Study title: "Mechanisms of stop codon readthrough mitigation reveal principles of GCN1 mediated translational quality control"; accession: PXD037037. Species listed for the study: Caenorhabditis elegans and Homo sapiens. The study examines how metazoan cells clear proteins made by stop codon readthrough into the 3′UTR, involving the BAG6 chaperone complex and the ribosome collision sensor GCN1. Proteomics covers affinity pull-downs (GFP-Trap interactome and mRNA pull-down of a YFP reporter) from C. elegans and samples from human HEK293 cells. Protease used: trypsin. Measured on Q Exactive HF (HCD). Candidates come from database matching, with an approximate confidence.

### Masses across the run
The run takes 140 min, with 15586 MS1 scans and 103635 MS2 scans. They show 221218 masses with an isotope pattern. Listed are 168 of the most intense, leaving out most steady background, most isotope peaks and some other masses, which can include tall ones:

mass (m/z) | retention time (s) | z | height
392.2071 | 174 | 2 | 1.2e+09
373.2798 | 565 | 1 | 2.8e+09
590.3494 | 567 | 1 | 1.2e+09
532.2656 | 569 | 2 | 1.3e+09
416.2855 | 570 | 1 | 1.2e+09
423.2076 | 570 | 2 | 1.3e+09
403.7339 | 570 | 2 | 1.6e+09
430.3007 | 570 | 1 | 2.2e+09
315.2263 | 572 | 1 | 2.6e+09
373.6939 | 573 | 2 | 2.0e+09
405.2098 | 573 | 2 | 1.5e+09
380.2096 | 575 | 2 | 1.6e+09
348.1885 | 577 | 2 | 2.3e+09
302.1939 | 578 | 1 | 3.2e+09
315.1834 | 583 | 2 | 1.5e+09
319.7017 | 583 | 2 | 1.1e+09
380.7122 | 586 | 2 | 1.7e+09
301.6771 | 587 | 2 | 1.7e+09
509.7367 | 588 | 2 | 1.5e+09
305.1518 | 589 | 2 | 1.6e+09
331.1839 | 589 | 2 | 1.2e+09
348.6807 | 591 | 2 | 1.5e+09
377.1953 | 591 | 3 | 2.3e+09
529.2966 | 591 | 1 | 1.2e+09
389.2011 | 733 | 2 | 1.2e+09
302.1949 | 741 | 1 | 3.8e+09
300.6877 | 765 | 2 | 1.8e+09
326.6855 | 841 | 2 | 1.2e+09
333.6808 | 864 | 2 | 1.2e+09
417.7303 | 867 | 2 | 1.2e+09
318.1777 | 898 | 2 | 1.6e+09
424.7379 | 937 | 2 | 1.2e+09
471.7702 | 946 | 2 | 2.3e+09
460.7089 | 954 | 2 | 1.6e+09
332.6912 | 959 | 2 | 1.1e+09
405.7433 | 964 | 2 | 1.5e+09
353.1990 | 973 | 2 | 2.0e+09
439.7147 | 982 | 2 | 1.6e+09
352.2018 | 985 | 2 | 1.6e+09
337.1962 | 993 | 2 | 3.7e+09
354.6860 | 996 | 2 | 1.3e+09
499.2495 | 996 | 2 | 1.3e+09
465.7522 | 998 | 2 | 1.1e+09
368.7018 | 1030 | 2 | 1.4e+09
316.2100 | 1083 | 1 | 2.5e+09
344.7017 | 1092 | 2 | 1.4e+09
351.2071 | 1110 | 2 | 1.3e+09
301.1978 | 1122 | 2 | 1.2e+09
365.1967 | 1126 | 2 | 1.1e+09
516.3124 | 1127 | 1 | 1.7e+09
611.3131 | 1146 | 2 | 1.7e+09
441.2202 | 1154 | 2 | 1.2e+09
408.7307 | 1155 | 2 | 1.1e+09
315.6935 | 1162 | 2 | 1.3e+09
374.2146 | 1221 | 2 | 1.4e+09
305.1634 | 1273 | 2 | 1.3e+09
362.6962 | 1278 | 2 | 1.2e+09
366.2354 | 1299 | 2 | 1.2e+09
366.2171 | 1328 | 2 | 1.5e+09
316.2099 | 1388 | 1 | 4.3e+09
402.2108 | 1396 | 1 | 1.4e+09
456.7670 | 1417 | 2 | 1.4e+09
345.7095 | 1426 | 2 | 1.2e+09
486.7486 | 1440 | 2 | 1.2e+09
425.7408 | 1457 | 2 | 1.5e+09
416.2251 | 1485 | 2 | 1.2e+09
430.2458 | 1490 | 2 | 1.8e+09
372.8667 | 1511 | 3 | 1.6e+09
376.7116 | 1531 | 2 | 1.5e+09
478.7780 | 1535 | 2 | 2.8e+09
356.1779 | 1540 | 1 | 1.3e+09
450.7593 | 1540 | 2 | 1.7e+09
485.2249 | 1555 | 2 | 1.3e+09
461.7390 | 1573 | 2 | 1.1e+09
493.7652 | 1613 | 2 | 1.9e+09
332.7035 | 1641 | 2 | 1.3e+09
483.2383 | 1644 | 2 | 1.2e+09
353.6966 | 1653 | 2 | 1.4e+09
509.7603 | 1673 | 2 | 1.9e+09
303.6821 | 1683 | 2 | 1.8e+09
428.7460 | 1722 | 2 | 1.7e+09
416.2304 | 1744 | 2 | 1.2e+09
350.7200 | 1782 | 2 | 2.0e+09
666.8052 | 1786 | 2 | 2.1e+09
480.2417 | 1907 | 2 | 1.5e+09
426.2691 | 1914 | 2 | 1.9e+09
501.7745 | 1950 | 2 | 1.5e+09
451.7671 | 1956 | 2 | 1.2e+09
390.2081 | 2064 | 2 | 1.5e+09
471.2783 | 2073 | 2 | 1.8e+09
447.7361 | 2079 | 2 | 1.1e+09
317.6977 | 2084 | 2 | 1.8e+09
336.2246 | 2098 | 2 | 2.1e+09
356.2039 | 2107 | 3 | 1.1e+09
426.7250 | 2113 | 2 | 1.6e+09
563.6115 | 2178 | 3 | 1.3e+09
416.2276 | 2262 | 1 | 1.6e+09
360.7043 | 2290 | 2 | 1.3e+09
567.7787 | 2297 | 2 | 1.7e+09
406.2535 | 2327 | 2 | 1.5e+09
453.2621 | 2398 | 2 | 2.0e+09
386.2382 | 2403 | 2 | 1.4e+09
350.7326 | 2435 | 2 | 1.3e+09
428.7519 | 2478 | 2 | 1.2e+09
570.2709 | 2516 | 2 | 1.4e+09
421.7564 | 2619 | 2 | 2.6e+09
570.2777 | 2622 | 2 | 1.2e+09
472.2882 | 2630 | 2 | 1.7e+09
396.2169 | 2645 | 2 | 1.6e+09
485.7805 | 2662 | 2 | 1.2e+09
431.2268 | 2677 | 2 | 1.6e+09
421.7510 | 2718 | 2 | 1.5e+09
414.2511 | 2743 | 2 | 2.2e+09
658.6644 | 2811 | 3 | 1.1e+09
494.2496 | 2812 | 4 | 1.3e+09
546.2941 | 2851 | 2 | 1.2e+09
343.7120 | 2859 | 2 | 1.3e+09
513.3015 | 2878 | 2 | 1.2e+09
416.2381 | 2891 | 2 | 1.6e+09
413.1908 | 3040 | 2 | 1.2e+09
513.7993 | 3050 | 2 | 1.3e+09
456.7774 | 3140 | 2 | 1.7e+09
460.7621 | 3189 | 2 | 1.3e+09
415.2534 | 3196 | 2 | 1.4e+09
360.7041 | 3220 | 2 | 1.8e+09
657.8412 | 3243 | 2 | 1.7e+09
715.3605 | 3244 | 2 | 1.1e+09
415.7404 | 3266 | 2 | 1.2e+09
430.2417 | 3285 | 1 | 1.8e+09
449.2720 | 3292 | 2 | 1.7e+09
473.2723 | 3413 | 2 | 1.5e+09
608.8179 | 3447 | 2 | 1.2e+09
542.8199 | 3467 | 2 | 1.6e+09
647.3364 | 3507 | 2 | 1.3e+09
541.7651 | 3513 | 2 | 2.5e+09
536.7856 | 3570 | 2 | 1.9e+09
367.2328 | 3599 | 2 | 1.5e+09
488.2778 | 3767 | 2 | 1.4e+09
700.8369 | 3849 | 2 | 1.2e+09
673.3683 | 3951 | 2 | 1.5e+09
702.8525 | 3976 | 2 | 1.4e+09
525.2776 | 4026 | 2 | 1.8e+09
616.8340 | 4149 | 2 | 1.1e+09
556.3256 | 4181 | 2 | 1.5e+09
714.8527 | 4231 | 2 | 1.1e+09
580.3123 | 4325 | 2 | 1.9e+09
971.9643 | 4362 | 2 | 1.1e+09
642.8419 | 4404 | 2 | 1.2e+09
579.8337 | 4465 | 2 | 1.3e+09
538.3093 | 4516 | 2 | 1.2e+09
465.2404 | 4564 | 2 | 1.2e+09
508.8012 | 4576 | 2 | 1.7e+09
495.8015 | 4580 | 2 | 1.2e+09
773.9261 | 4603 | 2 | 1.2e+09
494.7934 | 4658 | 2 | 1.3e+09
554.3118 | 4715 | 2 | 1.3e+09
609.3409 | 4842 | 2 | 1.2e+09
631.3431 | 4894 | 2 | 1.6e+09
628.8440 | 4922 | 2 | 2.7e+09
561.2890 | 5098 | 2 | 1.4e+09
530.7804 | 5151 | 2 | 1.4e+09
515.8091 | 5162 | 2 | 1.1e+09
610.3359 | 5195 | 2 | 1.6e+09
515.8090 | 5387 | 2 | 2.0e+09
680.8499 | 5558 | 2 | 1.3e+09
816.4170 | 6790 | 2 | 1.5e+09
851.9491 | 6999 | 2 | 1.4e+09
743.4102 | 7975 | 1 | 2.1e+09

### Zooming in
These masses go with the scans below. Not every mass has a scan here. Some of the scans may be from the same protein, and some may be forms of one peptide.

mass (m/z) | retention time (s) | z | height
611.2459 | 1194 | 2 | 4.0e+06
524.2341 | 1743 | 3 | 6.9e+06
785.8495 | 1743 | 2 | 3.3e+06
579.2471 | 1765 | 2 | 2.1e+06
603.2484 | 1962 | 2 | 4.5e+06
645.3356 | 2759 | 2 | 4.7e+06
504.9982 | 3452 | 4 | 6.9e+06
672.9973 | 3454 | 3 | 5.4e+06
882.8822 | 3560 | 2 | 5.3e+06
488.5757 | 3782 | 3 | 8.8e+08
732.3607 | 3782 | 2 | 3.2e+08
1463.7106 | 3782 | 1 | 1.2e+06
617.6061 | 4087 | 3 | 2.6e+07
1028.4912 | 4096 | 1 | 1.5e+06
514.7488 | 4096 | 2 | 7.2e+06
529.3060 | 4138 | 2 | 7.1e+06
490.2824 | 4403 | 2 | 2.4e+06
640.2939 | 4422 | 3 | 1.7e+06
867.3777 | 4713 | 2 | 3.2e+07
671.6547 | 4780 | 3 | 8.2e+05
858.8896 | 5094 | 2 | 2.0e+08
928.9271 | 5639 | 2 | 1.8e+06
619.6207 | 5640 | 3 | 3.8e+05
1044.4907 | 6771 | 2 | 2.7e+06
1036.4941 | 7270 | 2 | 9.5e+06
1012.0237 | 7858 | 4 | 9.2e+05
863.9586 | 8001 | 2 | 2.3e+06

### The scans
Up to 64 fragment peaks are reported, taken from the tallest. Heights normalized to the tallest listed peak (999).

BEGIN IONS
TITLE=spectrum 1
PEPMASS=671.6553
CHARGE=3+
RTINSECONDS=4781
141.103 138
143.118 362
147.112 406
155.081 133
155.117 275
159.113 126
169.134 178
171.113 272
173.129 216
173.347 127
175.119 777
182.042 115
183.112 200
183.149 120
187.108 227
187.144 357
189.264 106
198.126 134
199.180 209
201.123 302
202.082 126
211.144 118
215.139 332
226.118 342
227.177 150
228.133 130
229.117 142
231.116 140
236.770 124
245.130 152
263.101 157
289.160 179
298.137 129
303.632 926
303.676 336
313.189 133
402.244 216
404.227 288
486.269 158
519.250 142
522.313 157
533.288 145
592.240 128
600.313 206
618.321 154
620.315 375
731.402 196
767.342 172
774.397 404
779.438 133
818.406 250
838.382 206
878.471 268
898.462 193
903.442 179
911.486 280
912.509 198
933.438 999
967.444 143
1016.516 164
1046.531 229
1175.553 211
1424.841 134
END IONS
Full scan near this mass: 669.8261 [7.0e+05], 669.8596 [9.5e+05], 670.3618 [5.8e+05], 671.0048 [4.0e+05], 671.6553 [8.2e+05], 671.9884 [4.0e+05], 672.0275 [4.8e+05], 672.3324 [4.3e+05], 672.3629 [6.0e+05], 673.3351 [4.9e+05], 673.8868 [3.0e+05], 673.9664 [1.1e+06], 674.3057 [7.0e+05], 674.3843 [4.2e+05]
Rank 1: RLSENAFDLEAM[+15.9949]SMLNR
Confidence in the match: 99%
Protein: Protein SON (SON, P18583, Homo sapiens)
Assigned peaks: {"y1": 175.119, "y2": 289.160, "y3": 402.244, "b4": 486.269, "y4": 533.288, "b5": 600.313, "y5": 620.315, "y6": 767.342, "b7": 818.406, "y7": 838.382, "b8": 933.438, "y8": 967.444, "y9-64": 1016.516, "b9": 1046.531, "b10": 1175.553}

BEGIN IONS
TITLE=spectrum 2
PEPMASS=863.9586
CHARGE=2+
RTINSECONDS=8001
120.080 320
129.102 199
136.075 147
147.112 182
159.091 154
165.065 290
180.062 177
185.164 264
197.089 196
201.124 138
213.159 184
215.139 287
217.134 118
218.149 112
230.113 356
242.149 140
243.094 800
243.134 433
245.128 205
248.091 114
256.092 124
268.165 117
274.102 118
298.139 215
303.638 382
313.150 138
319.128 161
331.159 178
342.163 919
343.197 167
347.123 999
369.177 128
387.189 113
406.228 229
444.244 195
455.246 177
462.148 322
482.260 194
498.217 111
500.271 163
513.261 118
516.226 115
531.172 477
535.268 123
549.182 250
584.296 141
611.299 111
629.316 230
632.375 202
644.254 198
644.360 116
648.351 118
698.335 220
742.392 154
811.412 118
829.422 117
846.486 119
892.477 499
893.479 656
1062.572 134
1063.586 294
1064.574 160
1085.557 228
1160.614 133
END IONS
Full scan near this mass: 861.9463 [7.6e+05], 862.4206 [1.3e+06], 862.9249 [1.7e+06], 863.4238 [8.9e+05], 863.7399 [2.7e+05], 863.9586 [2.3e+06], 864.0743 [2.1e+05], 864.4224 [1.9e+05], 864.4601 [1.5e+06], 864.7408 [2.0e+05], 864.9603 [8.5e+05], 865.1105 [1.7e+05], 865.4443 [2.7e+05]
Rank 1: KAKELN[+0.9840]VM[+15.9949]FIETSAK picked at isotope +1
Confidence in the match: 50%
Close rivals: another sequence or form (50%)
Protein: Ras-related protein Rab-6A (RAB6A, P20340, Homo sapiens) (or a close relative), if the peptide is right
Assigned peaks: {"imm. F": 120.080, "y1-18": 129.102, "y1": 147.112, "y2-17": 201.124, "y2": 218.149, "y4": 406.228, "y5": 535.268, "y6": 648.351}

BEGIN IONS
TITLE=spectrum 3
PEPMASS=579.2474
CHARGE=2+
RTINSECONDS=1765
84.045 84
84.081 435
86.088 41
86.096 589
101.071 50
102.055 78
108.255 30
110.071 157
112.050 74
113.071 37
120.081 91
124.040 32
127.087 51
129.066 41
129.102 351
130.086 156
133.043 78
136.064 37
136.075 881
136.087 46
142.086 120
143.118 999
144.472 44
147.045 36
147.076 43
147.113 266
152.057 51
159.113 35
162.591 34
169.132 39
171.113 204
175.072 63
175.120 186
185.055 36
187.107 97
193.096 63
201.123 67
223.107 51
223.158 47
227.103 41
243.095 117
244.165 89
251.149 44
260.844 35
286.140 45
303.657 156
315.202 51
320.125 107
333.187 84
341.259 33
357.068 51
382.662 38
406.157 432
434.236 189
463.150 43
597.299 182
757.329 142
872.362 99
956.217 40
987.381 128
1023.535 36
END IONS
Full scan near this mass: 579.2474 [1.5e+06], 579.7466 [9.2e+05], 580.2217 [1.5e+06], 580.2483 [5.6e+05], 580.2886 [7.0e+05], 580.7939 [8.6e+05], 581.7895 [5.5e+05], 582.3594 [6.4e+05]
Rank 1: GIDDC[+57.0215]YTSAR
Confidence in the match: 99%
Protein: Small ribosomal subunit protein uS5 (RPS2, P15880, Homo sapiens)
Assigned peaks: {"imm. L/I": 86.096, "imm. C(cam)": 133.043, "imm. Y": 136.075, "a2": 143.118, "b2": 171.113, "y1": 175.120, "b3": 286.140, "y3": 333.187, "y4": 434.236, "y5": 597.299, "y6": 757.329, "y7": 872.362, "y8": 987.381}

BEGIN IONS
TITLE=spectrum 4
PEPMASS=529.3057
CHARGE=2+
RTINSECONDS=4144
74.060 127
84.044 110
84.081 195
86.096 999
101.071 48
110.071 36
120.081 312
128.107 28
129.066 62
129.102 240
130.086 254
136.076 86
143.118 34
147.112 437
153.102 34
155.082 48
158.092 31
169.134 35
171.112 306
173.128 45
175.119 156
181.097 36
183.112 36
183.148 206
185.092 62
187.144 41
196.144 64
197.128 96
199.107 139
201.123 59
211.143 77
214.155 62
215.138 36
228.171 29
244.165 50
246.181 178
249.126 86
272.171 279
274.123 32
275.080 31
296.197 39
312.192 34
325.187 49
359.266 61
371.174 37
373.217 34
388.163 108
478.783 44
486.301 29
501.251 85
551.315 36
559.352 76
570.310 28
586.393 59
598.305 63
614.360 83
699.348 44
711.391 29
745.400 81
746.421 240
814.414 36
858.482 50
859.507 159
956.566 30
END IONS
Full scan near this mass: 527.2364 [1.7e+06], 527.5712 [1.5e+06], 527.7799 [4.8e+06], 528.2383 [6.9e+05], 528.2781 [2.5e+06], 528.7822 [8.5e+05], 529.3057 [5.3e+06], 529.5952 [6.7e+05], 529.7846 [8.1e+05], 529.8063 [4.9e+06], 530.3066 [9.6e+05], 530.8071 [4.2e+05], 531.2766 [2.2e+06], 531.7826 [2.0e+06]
Rank 1: TPLC[+57.0215]NLLVK
Confidence in the match: 99%
Protein: Protein C-mannosyl-transferase DPY19L1 (DPY19L1, Q2PZI1, Homo sapiens)
Assigned peaks: {"a1": 74.060, "imm. K-17": 84.081, "imm. L/I": 86.096, "y1-18": 129.102, "y1-17": 130.086, "y1": 147.112, "a2": 171.112, "b2-18": 181.097, "int(PL-28)": 183.148, "b2": 199.107, "int(PL)": 211.143, "y2-18": 228.171, "y2": 246.181, "int(LC[+57.0215])": 274.123, "int(C[+57.0215]N)": 275.080, "b3": 312.192, "y3": 359.266, "int(PLC[+57.0215])": 371.174, "int(LC[+57.0215]N)": 388.163, "y8^2+": 478.783, "int(LC[+57.0215]NL)": 501.251, "y5": 586.393, "int(PLC[+57.0215]NL)": 598.305, "b6": 699.348, "int(PLC[+57.0215]NLL)": 711.391, "y6": 746.421, "y7": 859.507, "y8": 956.566}

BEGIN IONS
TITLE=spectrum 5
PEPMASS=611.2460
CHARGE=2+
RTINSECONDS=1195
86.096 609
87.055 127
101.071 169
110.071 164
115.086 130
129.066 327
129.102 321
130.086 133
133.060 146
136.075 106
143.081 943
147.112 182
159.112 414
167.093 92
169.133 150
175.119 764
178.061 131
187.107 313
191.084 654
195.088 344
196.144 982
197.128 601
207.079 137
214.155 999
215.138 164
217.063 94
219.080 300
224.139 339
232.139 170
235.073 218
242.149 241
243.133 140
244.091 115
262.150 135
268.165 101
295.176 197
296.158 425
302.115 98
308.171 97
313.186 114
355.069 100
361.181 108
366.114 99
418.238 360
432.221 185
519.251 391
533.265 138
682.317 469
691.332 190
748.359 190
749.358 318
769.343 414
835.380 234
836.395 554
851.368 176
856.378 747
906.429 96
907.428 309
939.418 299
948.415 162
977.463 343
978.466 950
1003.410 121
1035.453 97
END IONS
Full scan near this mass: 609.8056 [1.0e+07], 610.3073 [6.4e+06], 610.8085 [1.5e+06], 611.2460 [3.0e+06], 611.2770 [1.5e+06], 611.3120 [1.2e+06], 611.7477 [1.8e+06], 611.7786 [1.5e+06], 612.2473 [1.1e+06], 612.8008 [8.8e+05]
Rank 1: SMM[+15.9949]SSYSAADR
Confidence in the match: 90%
Close rivals: SM[+15.9949]MSSYSAADR (5%)
The peaks do not settle the modification site.
Protein: Protein SON (SON, P18583, Homo sapiens)
Assigned peaks under the best match: {"imm. Y": 136.075, "y1": 175.119, "a2": 191.084, "b2": 219.080, "b3-64": 302.115, "y3": 361.181, "b3": 366.114, "y4": 432.221, "y5": 519.251, "y6": 682.317, "y7": 769.343, "y8": 856.378, "y9-64": 939.418, "y9": 1003.410}
Apparently also in the isolation window: QIAASSQDSVGR/2 at m/z 609.81, with y2 232.139, b2 242.149, b3 313.186, y4 418.238, y5 533.265, y7 748.359, y9 906.429, y10 977.463

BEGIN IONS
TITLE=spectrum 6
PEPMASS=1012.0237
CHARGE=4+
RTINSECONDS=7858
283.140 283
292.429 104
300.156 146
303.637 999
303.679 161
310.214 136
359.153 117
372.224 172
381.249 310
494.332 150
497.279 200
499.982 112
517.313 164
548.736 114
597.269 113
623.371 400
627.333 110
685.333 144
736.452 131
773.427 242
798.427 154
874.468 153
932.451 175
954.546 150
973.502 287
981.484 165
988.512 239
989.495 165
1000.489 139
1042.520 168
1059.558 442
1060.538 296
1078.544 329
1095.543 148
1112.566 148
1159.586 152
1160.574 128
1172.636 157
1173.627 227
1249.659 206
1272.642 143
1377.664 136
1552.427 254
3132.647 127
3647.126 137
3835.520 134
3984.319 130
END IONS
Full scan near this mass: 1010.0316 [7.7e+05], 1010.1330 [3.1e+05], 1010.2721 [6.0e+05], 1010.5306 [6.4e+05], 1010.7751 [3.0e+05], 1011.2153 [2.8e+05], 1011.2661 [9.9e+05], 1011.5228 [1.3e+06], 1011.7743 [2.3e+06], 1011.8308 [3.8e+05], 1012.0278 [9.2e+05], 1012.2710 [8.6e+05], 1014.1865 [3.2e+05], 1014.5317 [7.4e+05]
Rank 1: IDAWAQLNSIPGQFTGSTGVQVLTQEQLANTGAQAWIK picked at isotope +3
Confidence in the match: 85%
Close rivals: another sequence or form (15%)
Protein: Protein SON (SON, P18583, Homo sapiens)
Assigned peaks: {"int(PGQ)": 283.140, "b3": 300.156, "int(TQE)": 359.153, "y4": 517.313, "b6": 685.333, "y7": 773.427, "b7": 798.427, "y8": 874.468, "b9-18": 981.484, "y9": 988.512, "y10-17": 1042.520, "y10": 1059.558, "b10-17": 1095.543, "b10": 1112.566, "y11": 1172.636, "b13-17": 1377.664}

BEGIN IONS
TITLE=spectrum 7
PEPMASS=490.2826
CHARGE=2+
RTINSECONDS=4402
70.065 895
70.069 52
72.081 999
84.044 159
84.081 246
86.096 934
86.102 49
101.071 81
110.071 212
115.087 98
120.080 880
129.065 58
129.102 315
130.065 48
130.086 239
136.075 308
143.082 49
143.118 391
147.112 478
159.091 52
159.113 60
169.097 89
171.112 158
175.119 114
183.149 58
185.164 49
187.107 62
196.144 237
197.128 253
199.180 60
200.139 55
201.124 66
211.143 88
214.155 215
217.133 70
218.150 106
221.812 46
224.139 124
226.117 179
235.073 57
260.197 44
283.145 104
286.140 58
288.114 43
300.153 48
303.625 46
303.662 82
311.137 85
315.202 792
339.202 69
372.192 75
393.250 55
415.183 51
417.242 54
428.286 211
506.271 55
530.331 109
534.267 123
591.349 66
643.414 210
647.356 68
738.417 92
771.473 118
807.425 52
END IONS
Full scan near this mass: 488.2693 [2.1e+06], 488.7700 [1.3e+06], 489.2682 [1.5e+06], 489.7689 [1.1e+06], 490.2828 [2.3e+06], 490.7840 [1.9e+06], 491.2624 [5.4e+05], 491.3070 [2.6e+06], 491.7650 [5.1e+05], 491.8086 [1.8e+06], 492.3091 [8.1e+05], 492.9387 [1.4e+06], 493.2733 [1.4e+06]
Rank 1: QLFYLPAK
Confidence in the match: 99%
Protein: Mortality factor 4-like protein 1 (MORF4L1, Q9UBU8, Homo sapiens)
Assigned peaks: {"imm. P": 70.065, "imm. Q-17": 84.044, "imm. K-17": 84.081, "imm. L/I": 86.096, "a1": 101.071, "imm. F": 120.080, "y1-18": 129.102, "y1-17": 130.086, "imm. Y": 136.075, "y1": 147.112, "int(PA)": 169.097, "int(LP-28)": 183.149, "y2-18": 200.139, "y2-17": 201.124, "int(LP)": 211.143, "a2": 214.155, "y2": 218.150, "b2-18": 224.139, "int(FY-28)": 283.145, "int(FY)": 311.137, "y3": 315.202, "b3-17": 372.192, "y4": 428.286, "b4-18": 534.267, "y5": 591.349, "b5-18": 647.356, "y6": 738.417}

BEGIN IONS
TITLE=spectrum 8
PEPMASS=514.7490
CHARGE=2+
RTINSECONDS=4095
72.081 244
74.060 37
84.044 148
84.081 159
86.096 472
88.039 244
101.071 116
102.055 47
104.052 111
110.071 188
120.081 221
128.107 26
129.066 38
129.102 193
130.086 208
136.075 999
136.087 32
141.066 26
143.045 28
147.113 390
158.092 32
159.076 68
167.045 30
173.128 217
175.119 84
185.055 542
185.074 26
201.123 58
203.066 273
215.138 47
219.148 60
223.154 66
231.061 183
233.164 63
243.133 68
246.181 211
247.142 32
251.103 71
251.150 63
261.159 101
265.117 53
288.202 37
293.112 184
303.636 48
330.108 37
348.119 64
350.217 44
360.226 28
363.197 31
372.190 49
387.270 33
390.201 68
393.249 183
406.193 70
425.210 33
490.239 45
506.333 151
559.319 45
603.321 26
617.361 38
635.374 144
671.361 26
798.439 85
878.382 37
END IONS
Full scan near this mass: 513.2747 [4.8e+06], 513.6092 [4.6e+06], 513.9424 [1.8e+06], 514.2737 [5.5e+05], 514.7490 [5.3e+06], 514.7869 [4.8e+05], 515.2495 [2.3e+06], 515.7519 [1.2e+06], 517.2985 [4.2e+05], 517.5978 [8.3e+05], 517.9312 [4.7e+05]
Rank 1: DDYEIFVK
Confidence in the match: 99%
Protein: Protein SON (SON, P18583, Homo sapiens)
Assigned peaks: {"imm. V": 72.081, "imm. E-18": 84.044, "imm. K-17": 84.081, "imm. L/I": 86.096, "a1": 88.039, "imm. E": 102.055, "imm. F": 120.081, "y1-18": 129.102, "y1-17": 130.086, "imm. Y": 136.075, "y1": 147.113, "a2": 203.066, "int(EI-28)": 215.138, "int(FV-28)": 219.148, "b2": 231.061, "int(IF-28)": 233.164, "int(EI)": 243.133, "y2": 246.181, "int(FV)": 247.142, "int(IF)": 261.159, "int(YE-28)": 265.117, "int(YE)": 293.112, "int(IFV)": 360.226, "int(EIF-18)": 372.190, "int(EIF)": 390.201, "y3": 393.249, "y4": 506.333, "y5-18": 617.361, "y5": 635.374, "y6": 798.439}

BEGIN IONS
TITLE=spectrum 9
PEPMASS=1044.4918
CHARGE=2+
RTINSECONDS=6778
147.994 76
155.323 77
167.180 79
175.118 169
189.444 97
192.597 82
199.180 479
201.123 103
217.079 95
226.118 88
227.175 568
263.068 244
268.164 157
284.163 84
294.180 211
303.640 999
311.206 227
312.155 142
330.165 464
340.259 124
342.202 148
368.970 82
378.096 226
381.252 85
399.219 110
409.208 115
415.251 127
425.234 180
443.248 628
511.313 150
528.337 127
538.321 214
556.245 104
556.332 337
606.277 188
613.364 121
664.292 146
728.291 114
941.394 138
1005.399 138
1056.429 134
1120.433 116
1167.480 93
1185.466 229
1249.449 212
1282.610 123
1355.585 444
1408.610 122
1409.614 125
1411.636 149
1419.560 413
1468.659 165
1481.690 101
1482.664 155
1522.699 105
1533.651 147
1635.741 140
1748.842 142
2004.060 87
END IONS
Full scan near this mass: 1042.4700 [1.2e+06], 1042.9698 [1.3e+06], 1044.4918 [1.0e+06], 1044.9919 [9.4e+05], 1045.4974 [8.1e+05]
Rank 1: LLTDILGIEDYNGDM[+15.9949]DFK
Confidence in the match: 98%
Protein: Polyribonucleotide nucleotidyltransferase 1, mitochondrial (PNPT1, Q8TCS8, Homo sapiens)
Assigned peaks: {"a2": 199.180, "b2": 227.175, "y2": 294.180, "int(LTD-18)": 312.155, "int(LTD)": 330.165, "int(DIL)": 342.202, "int(DM[+15.9949]D)": 378.096, "y3": 409.208, "a4": 415.251, "b4-18": 425.234, "b4": 443.248, "a5": 528.337, "b5-18": 538.321, "y4": 556.245, "b5": 556.332, "y6-64": 664.292, "y6": 728.291, "y8-64": 941.394, "y8": 1005.399, "y9-64": 1056.429, "y9": 1120.433, "y10-64": 1185.466, "y10": 1249.449, "y12": 1419.560, "y13-64": 1468.659}

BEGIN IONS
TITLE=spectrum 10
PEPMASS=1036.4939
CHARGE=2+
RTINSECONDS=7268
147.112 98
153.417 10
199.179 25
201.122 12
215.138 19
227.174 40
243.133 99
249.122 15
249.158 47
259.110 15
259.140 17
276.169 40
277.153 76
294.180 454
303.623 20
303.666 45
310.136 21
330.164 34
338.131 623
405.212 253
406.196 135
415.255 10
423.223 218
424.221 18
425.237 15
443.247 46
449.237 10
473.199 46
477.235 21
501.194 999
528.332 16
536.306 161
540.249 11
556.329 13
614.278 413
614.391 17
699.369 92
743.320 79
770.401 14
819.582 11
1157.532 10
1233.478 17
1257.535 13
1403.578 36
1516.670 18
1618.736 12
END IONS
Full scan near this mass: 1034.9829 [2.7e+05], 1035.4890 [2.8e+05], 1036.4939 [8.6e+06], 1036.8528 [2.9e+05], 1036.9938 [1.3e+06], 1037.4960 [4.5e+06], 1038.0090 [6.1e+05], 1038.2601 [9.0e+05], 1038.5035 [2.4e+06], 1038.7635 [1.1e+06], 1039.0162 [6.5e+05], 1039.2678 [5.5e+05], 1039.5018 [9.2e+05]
Relative to scan 9, the neutral mass is about 16.00 Da lighter. Shared peaks include scan 9's b2, b4, b5 and y2. Moved by the same mass: scan 9's y4 to 540.249, y10 to 1233.478, y12 to 1403.578.
Rank 1: LLTDILGIEDYNGDMDFK
Confidence in the match: 90%
Protein: Polyribonucleotide nucleotidyltransferase 1, mitochondrial (PNPT1, Q8TCS8, Homo sapiens)
Assigned peaks: {"y1": 147.112, "a2": 199.179, "b2": 227.174, "y2-18": 276.169, "y2-17": 277.153, "y2": 294.180, "a4": 415.255, "b4-18": 425.237, "b4": 443.247, "y4": 540.249, "b5": 556.329, "y10": 1233.478, "y12": 1403.578, "y13": 1516.670}

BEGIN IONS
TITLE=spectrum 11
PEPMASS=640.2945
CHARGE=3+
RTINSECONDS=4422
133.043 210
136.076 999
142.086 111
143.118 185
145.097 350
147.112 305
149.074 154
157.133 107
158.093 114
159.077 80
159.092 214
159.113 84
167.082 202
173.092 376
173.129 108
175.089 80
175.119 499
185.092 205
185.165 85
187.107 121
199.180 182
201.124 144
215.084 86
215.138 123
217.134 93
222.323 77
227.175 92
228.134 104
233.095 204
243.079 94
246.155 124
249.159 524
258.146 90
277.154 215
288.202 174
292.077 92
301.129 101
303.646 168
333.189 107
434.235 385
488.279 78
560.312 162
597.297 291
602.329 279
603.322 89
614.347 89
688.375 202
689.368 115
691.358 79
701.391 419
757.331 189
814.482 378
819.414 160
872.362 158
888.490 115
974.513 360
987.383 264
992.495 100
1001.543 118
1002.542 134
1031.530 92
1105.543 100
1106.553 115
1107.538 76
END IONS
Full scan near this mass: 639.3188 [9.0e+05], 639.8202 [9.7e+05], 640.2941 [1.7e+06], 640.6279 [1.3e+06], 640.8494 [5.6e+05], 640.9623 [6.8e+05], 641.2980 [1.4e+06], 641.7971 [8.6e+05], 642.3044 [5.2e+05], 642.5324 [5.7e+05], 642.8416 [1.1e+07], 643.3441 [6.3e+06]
Against scan 3, the neutral mass is about 761.38 Da heavier. The peaks in common include scan 3's y1, y3, y4, y5, y6, y7 and y8.
Rank 1: K[+58.0055]LLM[+15.9949]MAGIDDC[+57.0215]YTSAR
Confidence in the match: 70%
Close rivals: another sequence or form (30%)
Protein: Small ribosomal subunit protein uS5 (RPS2, P15880, Homo sapiens), if the peptide is right
Assigned peaks: {"imm. C(cam)": 133.043, "imm. Y": 136.076, "b2-17^2+": 142.086, "y1-17": 158.093, "a1": 159.113, "y1": 175.119, "y2": 246.155, "y3": 333.189, "y4": 434.235, "b4": 560.312, "y5": 597.297, "b5": 691.358, "y6": 757.331, "b7": 819.414, "y7": 872.362, "y8": 987.383}

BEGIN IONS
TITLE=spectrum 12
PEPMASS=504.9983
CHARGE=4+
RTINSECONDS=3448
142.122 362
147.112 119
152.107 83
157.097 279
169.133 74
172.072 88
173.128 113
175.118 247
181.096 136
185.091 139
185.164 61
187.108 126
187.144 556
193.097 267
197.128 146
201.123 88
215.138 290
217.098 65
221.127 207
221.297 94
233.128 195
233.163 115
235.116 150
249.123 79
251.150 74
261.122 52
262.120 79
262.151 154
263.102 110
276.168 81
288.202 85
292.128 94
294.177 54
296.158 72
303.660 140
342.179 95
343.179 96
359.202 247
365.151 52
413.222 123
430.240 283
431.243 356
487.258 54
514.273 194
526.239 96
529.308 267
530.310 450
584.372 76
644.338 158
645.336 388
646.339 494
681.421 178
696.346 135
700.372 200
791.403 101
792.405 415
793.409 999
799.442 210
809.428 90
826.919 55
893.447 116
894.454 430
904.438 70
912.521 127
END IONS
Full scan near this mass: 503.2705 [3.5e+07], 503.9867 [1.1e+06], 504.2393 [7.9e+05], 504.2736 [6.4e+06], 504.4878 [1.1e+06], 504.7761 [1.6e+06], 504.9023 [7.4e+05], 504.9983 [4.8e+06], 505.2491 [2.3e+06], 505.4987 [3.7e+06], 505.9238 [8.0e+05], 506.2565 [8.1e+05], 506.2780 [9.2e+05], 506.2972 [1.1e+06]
Rank 1: SPYQEFTDHLVK[+58.0055]THTR
Confidence in the match: 75%
Close rivals: another sequence or form (25%)
Protein: Small ribosomal subunit protein uS5 (RPS2, P15880, Homo sapiens), if the peptide is right
Assigned peaks: {"a2": 157.097, "y1": 175.118, "b2": 185.091, "y4-17^2+": 249.123, "y2": 276.168, "y5-17^2+": 342.179, "y3": 413.222, "y4": 514.273, "y5": 700.372, "y6": 799.442, "y7": 912.521}

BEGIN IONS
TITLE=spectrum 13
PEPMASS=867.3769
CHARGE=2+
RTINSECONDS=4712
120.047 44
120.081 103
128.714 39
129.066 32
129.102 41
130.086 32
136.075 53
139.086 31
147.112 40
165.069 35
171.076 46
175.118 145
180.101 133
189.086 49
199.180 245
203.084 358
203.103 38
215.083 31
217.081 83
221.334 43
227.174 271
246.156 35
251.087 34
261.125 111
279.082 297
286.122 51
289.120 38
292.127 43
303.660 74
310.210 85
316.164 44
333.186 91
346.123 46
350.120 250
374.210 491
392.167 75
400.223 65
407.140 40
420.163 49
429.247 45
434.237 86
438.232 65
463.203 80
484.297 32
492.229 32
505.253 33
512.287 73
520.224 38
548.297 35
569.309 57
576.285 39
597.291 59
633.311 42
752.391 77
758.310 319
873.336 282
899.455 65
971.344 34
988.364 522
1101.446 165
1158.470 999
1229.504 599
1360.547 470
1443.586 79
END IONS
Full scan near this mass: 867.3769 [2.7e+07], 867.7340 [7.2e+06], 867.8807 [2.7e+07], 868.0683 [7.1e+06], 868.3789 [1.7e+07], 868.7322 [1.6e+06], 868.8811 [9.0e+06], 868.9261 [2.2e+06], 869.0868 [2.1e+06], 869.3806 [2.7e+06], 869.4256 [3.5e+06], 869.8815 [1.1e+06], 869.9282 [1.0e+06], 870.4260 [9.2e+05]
Rank 1: no peptide assigned

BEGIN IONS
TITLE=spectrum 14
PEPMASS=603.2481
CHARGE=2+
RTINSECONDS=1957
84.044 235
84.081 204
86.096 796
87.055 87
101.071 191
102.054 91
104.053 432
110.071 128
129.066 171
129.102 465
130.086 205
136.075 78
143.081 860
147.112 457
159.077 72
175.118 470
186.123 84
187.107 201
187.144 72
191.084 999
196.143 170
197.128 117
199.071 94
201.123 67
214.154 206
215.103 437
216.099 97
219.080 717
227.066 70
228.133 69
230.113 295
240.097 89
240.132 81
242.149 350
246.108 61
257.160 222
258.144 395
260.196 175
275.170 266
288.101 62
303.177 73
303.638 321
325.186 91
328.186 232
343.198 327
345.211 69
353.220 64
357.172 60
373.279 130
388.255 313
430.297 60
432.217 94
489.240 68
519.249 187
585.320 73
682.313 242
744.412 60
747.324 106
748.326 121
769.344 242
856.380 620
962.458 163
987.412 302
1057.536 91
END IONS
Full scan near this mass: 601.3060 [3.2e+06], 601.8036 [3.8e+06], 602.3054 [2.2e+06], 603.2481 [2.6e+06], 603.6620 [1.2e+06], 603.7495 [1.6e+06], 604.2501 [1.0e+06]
Against scan 5, this peptide measures about 16.00 Da lighter. Recurring here: scan 5's b2, y1, y4, y5, y6, y7 and y8. Shifted by that mass: scan 5's y9 to 987.412.
Rank 1: SMMSSYSAADR
Confidence in the match: 99%
Protein: Protein SON (SON, P18583, Homo sapiens)
Assigned peaks: {"imm. M": 104.053, "imm. Y": 136.075, "y1": 175.118, "a2": 191.084, "b2": 219.080, "int(SAA)": 230.113, "y4": 432.217, "y5": 519.249, "y6": 682.313, "y7": 769.344, "y8": 856.380, "y9": 987.412}

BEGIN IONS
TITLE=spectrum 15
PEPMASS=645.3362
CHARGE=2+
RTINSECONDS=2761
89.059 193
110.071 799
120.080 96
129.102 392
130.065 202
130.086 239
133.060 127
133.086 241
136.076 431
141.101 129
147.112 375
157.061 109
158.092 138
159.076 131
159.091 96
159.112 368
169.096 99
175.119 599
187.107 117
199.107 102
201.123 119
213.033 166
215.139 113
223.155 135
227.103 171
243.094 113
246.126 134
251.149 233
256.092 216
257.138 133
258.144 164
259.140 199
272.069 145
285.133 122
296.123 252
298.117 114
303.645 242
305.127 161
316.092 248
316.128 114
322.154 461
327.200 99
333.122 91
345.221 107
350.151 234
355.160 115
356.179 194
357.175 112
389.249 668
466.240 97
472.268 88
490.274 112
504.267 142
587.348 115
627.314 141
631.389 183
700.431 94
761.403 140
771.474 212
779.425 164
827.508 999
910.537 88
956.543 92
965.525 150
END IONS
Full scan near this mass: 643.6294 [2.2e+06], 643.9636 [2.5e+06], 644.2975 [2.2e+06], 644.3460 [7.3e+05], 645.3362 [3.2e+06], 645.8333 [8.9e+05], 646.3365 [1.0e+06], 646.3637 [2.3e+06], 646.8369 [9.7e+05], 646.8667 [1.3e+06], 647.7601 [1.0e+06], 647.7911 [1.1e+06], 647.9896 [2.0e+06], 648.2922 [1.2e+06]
Rank 1: EWM[+15.9949]PVTK[+57.0215]LGR
Confidence in the match: 65%
Close rivals: another sequence or form (35%)
Protein: Small ribosomal subunit protein uS5 (RPS2, P15880, Homo sapiens), if the peptide is right
Assigned peaks: {"y1-17": 158.092, "imm. W": 159.091, "y1": 175.119, "b2-18": 298.117, "b2": 316.128, "y3": 345.221, "y5": 631.389, "y7": 827.508}

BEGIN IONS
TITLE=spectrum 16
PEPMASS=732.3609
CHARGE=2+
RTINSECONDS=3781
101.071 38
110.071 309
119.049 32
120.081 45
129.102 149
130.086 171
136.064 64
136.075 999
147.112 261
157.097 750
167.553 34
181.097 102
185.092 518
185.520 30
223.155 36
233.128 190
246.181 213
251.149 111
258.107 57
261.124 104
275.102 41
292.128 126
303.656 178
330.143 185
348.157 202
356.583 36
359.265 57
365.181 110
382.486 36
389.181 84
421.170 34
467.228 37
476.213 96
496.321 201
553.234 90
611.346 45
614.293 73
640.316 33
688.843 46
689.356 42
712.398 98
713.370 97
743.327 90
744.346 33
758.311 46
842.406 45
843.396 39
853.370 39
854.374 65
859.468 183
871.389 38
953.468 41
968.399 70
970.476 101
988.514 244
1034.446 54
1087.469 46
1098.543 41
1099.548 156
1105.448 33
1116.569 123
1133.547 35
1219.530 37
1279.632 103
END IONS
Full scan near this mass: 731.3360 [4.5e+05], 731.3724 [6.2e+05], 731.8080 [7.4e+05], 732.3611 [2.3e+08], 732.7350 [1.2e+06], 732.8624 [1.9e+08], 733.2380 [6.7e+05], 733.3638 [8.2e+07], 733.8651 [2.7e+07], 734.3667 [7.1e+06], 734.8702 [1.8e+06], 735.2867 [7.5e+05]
Rank 1: SPYQEFTDHLVK
Confidence in the match: 99%
Protein: Small ribosomal subunit protein uS5 (RPS2, P15880, Homo sapiens)
Assigned peaks: {"imm. Q": 101.071, "imm. H": 110.071, "imm. F": 120.081, "y1-18": 129.102, "y1-17": 130.086, "imm. Y": 136.075, "y1": 147.112, "a2": 157.097, "b2": 185.092, "int(HL-28)": 223.155, "int(PY-28)": 233.128, "y2": 246.181, "int(HL)": 251.149, "int(QE)": 258.107, "int(PY)": 261.124, "int(YQ)": 292.128, "b3-18": 330.143, "b3": 348.157, "y3": 359.265, "int(PYQ)": 389.181, "int(YQE)": 421.170, "int(TDHL)": 467.228, "b4": 476.213, "y4": 496.321, "b9^2+": 553.234, "y5": 611.346, "y10^2+": 640.316, "y11^2+": 688.843, "y6": 712.398, "b7": 853.370, "y7": 859.468, "b8": 968.399, "y8": 988.514, "y9-18": 1098.543, "y9-17": 1099.548, "b9": 1105.448, "y9": 1116.569, "y10": 1279.632}

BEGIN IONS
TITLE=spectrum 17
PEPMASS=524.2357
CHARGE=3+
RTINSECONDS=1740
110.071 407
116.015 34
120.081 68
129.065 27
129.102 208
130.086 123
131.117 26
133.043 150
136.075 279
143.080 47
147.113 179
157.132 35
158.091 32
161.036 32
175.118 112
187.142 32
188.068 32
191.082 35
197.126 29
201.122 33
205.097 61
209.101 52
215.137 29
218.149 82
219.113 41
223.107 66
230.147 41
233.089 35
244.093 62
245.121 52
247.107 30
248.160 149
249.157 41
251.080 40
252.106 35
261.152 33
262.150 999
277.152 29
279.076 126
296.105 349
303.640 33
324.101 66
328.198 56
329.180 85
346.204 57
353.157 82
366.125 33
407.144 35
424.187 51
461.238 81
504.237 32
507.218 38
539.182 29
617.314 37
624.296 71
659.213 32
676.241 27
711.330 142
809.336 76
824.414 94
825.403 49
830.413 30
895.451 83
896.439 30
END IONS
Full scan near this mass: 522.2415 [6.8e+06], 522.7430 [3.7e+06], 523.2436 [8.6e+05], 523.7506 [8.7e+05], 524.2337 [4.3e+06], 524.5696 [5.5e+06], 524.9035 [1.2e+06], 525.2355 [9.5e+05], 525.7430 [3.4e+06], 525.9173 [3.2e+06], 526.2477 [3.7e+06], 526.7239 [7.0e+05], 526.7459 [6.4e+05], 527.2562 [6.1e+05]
Rank 1: C[+57.0215]YTNHALSYDQAK
Confidence in the match: 99%
Protein: Nuclease EXOG, mitochondrial (EXOG, Q9Y2C4, Homo sapiens)
Assigned peaks: {"imm. H": 110.071, "y1-18": 129.102, "y1-17": 130.086, "a1": 133.043, "imm. Y": 136.075, "y1": 147.113, "y2-17": 201.122, "int(HA)": 209.101, "y2": 218.149, "int(DQ)": 244.093, "int(NH)": 252.106, "a2": 296.105, "b2": 324.101, "y3-18": 328.198, "y3-17": 329.180, "y3": 346.204, "int(TNH)": 353.157, "y4": 461.238, "y5": 624.296, "y6": 711.330, "y7": 824.414, "y8": 895.451}

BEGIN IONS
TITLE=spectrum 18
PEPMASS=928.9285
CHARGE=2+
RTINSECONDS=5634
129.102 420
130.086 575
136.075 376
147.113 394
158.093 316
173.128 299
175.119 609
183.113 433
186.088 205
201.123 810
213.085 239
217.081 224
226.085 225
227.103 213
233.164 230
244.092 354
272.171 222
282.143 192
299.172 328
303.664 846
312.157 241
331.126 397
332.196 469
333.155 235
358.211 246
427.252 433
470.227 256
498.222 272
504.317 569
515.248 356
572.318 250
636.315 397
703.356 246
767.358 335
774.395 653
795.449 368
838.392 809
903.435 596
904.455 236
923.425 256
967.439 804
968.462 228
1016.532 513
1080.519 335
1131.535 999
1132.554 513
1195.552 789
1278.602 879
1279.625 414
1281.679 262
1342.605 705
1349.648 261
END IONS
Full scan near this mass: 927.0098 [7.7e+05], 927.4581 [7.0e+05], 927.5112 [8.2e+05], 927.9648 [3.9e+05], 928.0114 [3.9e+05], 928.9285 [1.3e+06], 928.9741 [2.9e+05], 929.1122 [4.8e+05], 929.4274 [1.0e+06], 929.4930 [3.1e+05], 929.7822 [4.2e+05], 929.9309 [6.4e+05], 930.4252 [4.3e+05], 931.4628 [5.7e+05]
Relative to scan 1, this peptide measures about 156.10 Da lighter. Recurring here: scan 1's y1, y6, y7 and y8.
Rank 1: LSENAFDLEAMSM[+15.9949]LNR
Confidence in the match: 98%
Protein: Protein SON (SON, P18583, Homo sapiens)
Assigned peaks: {"y1-17": 158.093, "a2": 173.128, "y1": 175.119, "b2-18": 183.113, "b2": 201.123, "b3-18": 312.157, "int(SEN)": 331.126, "int(NAF)": 333.155, "b5-17": 498.222, "b5": 515.248, "y5-64": 572.318, "y5": 636.315, "y6-64": 703.356, "y6": 767.358, "y7-64": 774.395, "y7": 838.392, "y8-64": 903.435, "y8": 967.439, "y9": 1080.519, "y10": 1195.552, "y11": 1342.605, "y12-64": 1349.648}

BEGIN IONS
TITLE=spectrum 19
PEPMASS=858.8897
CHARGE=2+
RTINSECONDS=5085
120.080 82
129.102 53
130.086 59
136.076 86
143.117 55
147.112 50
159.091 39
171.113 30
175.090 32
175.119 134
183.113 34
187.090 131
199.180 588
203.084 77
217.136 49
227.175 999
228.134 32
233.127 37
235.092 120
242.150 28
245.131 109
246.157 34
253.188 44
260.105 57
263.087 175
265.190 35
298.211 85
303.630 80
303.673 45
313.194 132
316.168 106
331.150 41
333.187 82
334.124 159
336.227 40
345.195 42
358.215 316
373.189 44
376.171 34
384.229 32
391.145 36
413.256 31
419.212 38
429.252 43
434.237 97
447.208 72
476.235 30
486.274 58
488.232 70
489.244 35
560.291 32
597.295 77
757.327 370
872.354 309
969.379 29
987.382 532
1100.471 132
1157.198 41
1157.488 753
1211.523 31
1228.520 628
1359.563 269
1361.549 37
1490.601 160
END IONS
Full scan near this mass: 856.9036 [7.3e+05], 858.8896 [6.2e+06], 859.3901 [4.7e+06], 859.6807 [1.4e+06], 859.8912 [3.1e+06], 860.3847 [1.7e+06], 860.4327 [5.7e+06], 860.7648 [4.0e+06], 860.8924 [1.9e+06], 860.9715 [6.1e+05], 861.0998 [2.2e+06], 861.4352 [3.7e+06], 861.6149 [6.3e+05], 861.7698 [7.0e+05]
Relative to scan 3, this peptide measures about 559.28 Da heavier. Shared peaks include scan 3's y1, y3, y4, y5, y6, y7 and y8.
Rank 1: LLMMAGIDDC[+57.0215]YTSAR
Confidence in the match: 99%
Protein: Small ribosomal subunit protein uS5 (RPS2, P15880, Homo sapiens)
Assigned peaks: {"imm. Y": 136.076, "int(GI-28)": 143.117, "int(GI)": 171.113, "int(MA-28)": 175.090, "y1": 175.119, "a2": 199.180, "int(MA)": 203.084, "int(LM-28)": 217.136, "b2": 227.175, "int(MM-28)": 235.092, "int(AGI)": 242.150, "int(LM)": 245.131, "y2": 246.157, "int(MAG)": 260.105, "int(MM)": 263.087, "y3": 333.187, "int(MMA)": 334.124, "b3": 358.215, "int(MAGI)": 373.189, "int(LMM)": 376.171, "int(MMAG)": 391.145, "y4": 434.237, "int(LMMA)": 447.208, "b5": 560.291, "y5": 597.295, "y6": 757.327, "y7": 872.354, "y8-18": 969.379, "y8": 987.382, "y9": 1100.471, "y10": 1157.488, "y11": 1228.520, "y12": 1359.563, "y13": 1490.601}

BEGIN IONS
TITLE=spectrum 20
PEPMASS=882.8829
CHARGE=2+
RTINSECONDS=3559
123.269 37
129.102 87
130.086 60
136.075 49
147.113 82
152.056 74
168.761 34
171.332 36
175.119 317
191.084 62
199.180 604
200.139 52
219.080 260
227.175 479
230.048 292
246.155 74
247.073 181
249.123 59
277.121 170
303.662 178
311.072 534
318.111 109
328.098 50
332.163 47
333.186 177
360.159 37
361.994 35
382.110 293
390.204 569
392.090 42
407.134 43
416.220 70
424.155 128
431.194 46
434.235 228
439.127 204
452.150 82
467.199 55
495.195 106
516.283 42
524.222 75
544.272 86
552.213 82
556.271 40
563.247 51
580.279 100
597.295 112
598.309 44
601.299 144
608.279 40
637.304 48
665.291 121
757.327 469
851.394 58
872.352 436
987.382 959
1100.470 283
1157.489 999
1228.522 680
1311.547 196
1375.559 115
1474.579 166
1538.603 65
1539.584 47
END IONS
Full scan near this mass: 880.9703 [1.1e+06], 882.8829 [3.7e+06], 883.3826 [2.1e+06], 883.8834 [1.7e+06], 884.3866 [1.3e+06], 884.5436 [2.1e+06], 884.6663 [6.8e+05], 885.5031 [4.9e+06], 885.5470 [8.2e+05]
Against scan 19, the neutral mass is about 47.99 Da heavier. Recurring here: scan 19's y4, y5, y6, y7, y8, y9, y10 and y11. Moved by the same mass: that scan's b5 to 608.279, y13 to 1538.603.
Rank 1: LLM[+31.9898]M[+15.9949]AGIDDC[+57.0215]YTSAR
Confidence in the match: 90%
Protein: Small ribosomal subunit protein uS5 (RPS2, P15880, Homo sapiens)
Assigned peaks: {"imm. Y": 136.075, "y1": 175.119, "int(M[+15.9949]A-28)": 191.084, "a2": 199.180, "int(M[+15.9949]A)": 219.080, "b2": 227.175, "y2": 246.155, "int(LM[+31.9898])": 277.121, "int(M[+31.9898]M[+15.9949])": 311.072, "y3": 333.186, "int(M[+31.9898]M[+15.9949]A)": 382.110, "b3": 390.204, "y4-18": 416.220, "int(LM[+31.9898]M[+15.9949])": 424.155, "y4": 434.235, "int(DC[+57.0215]Y)": 439.127, "int(LM[+31.9898]M[+15.9949]A)": 495.195, "y5-17": 580.279, "y5": 597.295, "b6-64": 601.299, "b5": 608.279, "a6": 637.304, "b6": 665.291, "y6": 757.327, "y7": 872.352, "y8": 987.382, "y9": 1100.470, "y10": 1157.489, "y11": 1228.522, "y12": 1375.559, "y13": 1538.603}

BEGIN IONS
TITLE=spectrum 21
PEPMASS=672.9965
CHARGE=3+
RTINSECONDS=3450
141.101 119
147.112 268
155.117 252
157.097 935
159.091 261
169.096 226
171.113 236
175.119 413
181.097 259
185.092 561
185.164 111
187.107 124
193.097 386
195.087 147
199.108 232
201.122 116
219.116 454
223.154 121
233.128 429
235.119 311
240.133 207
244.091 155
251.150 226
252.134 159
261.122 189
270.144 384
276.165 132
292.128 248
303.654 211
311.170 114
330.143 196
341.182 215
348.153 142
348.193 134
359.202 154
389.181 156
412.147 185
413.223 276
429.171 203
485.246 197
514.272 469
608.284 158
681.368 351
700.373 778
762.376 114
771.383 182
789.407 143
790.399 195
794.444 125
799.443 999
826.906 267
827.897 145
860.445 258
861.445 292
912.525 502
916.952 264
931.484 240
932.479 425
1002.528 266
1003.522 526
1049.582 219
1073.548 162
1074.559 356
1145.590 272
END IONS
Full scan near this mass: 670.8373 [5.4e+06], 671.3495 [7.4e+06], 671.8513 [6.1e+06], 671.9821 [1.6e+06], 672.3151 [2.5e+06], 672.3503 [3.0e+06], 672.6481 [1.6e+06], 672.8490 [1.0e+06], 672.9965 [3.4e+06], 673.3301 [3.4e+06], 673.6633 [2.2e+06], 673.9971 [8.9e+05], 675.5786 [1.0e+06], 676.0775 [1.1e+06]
Against scan 16, this peptide measures about 553.26 Da heavier. Recurring here: scan 16's b2 and b3. Moved by the same mass, divided by the ion's charge: that scan's y1 to 700.373 (y5 here), y2 to 799.443 (y6 here), y3 to 912.525 (y7 here), y4 to 1049.582 (y8 here), y10^2+ to 916.952 (y14^2+ here).
Rank 1: SPYQEFTDHLVK[+58.0055]THTR
Confidence in the match: 75%
Close rivals: another sequence or form (25%)
Protein: Small ribosomal subunit protein uS5 (RPS2, P15880, Homo sapiens), if the peptide is right
Assigned peaks: {"a2": 157.097, "y1": 175.119, "b2": 185.092, "y2": 276.165, "b3-18": 330.143, "b3": 348.153, "int(PYQ)": 389.181, "y3": 413.223, "y4": 514.272, "y5": 700.373, "y12-18^2+": 762.376, "y12^2+": 771.383, "y6": 799.443, "y13-17^2+": 826.906, "y7": 912.525, "y14^2+": 916.952, "y8": 1049.582}

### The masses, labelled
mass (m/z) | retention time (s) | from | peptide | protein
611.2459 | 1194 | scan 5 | SMM[+15.9949]SSYSAADR (site uncertain) | SON
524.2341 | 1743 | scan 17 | C[+57.0215]YTNHALSYDQAK | EXOG
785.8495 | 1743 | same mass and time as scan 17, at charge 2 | C[+57.0215]YTNHALSYDQAK | EXOG
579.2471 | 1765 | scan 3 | GIDDC[+57.0215]YTSAR | RPS2
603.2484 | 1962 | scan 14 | SMMSSYSAADR | SON
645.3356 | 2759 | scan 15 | EWM[+15.9949]PVTK[+57.0215]LGR (uncertain) | RPS2, if the peptide is right
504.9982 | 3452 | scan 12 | SPYQEFTDHLVK[+58.0055]THTR (uncertain) | RPS2, if the peptide is right
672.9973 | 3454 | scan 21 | SPYQEFTDHLVK[+58.0055]THTR (uncertain) | RPS2, if the peptide is right
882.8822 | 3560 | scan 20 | LLM[+31.9898]M[+15.9949]AGIDDC[+57.0215]YTSAR | RPS2
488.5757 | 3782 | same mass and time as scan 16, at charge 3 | SPYQEFTDHLVK | RPS2
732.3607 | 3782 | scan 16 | SPYQEFTDHLVK | RPS2
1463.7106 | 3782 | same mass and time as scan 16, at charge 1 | SPYQEFTDHLVK | RPS2
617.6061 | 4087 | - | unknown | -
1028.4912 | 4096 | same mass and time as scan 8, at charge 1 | DDYEIFVK | SON
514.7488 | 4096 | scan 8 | DDYEIFVK | SON
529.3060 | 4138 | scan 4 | TPLC[+57.0215]NLLVK | DPY19L1
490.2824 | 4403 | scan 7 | QLFYLPAK | MORF4L1
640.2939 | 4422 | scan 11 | K[+58.0055]LLM[+15.9949]MAGIDDC[+57.0215]YTSAR (uncertain) | RPS2, if the peptide is right
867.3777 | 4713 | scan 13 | unknown | -
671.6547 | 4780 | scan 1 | RLSENAFDLEAM[+15.9949]SMLNR | SON
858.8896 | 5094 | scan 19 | LLMMAGIDDC[+57.0215]YTSAR | RPS2
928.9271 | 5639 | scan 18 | LSENAFDLEAMSM[+15.9949]LNR | SON
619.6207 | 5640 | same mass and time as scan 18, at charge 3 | LSENAFDLEAMSM[+15.9949]LNR | SON
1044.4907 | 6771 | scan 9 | LLTDILGIEDYNGDM[+15.9949]DFK | PNPT1
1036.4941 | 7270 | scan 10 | LLTDILGIEDYNGDMDFK | PNPT1
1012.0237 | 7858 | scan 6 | IDAWAQLNSIPGQFTGSTGVQVLTQEQLANTGAQAWIK picked at isotope +3 | SON
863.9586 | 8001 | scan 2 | KAKELN[+0.9840]VM[+15.9949]FIETSAK picked at isotope +1 (uncertain) | RAB6A (or a close relative), if the peptide is right

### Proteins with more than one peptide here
- Scans 1, 5, 6, 8, 14 and 18: 5 peptides of Protein SON (SON, P18583, Homo sapiens). These scans cover residues 1091-1101, 1788-1795, 2236-2252 and 2257-2294 of its 2426 residues.
- Scans 3, 16, 19 and 20: 3 peptides of Small ribosomal subunit protein uS5 (RPS2, P15880, Homo sapiens). These scans cover residues 213-227 and 264-275 of its 293 residues. Scans 11, 12, 15 and 21 may belong here too.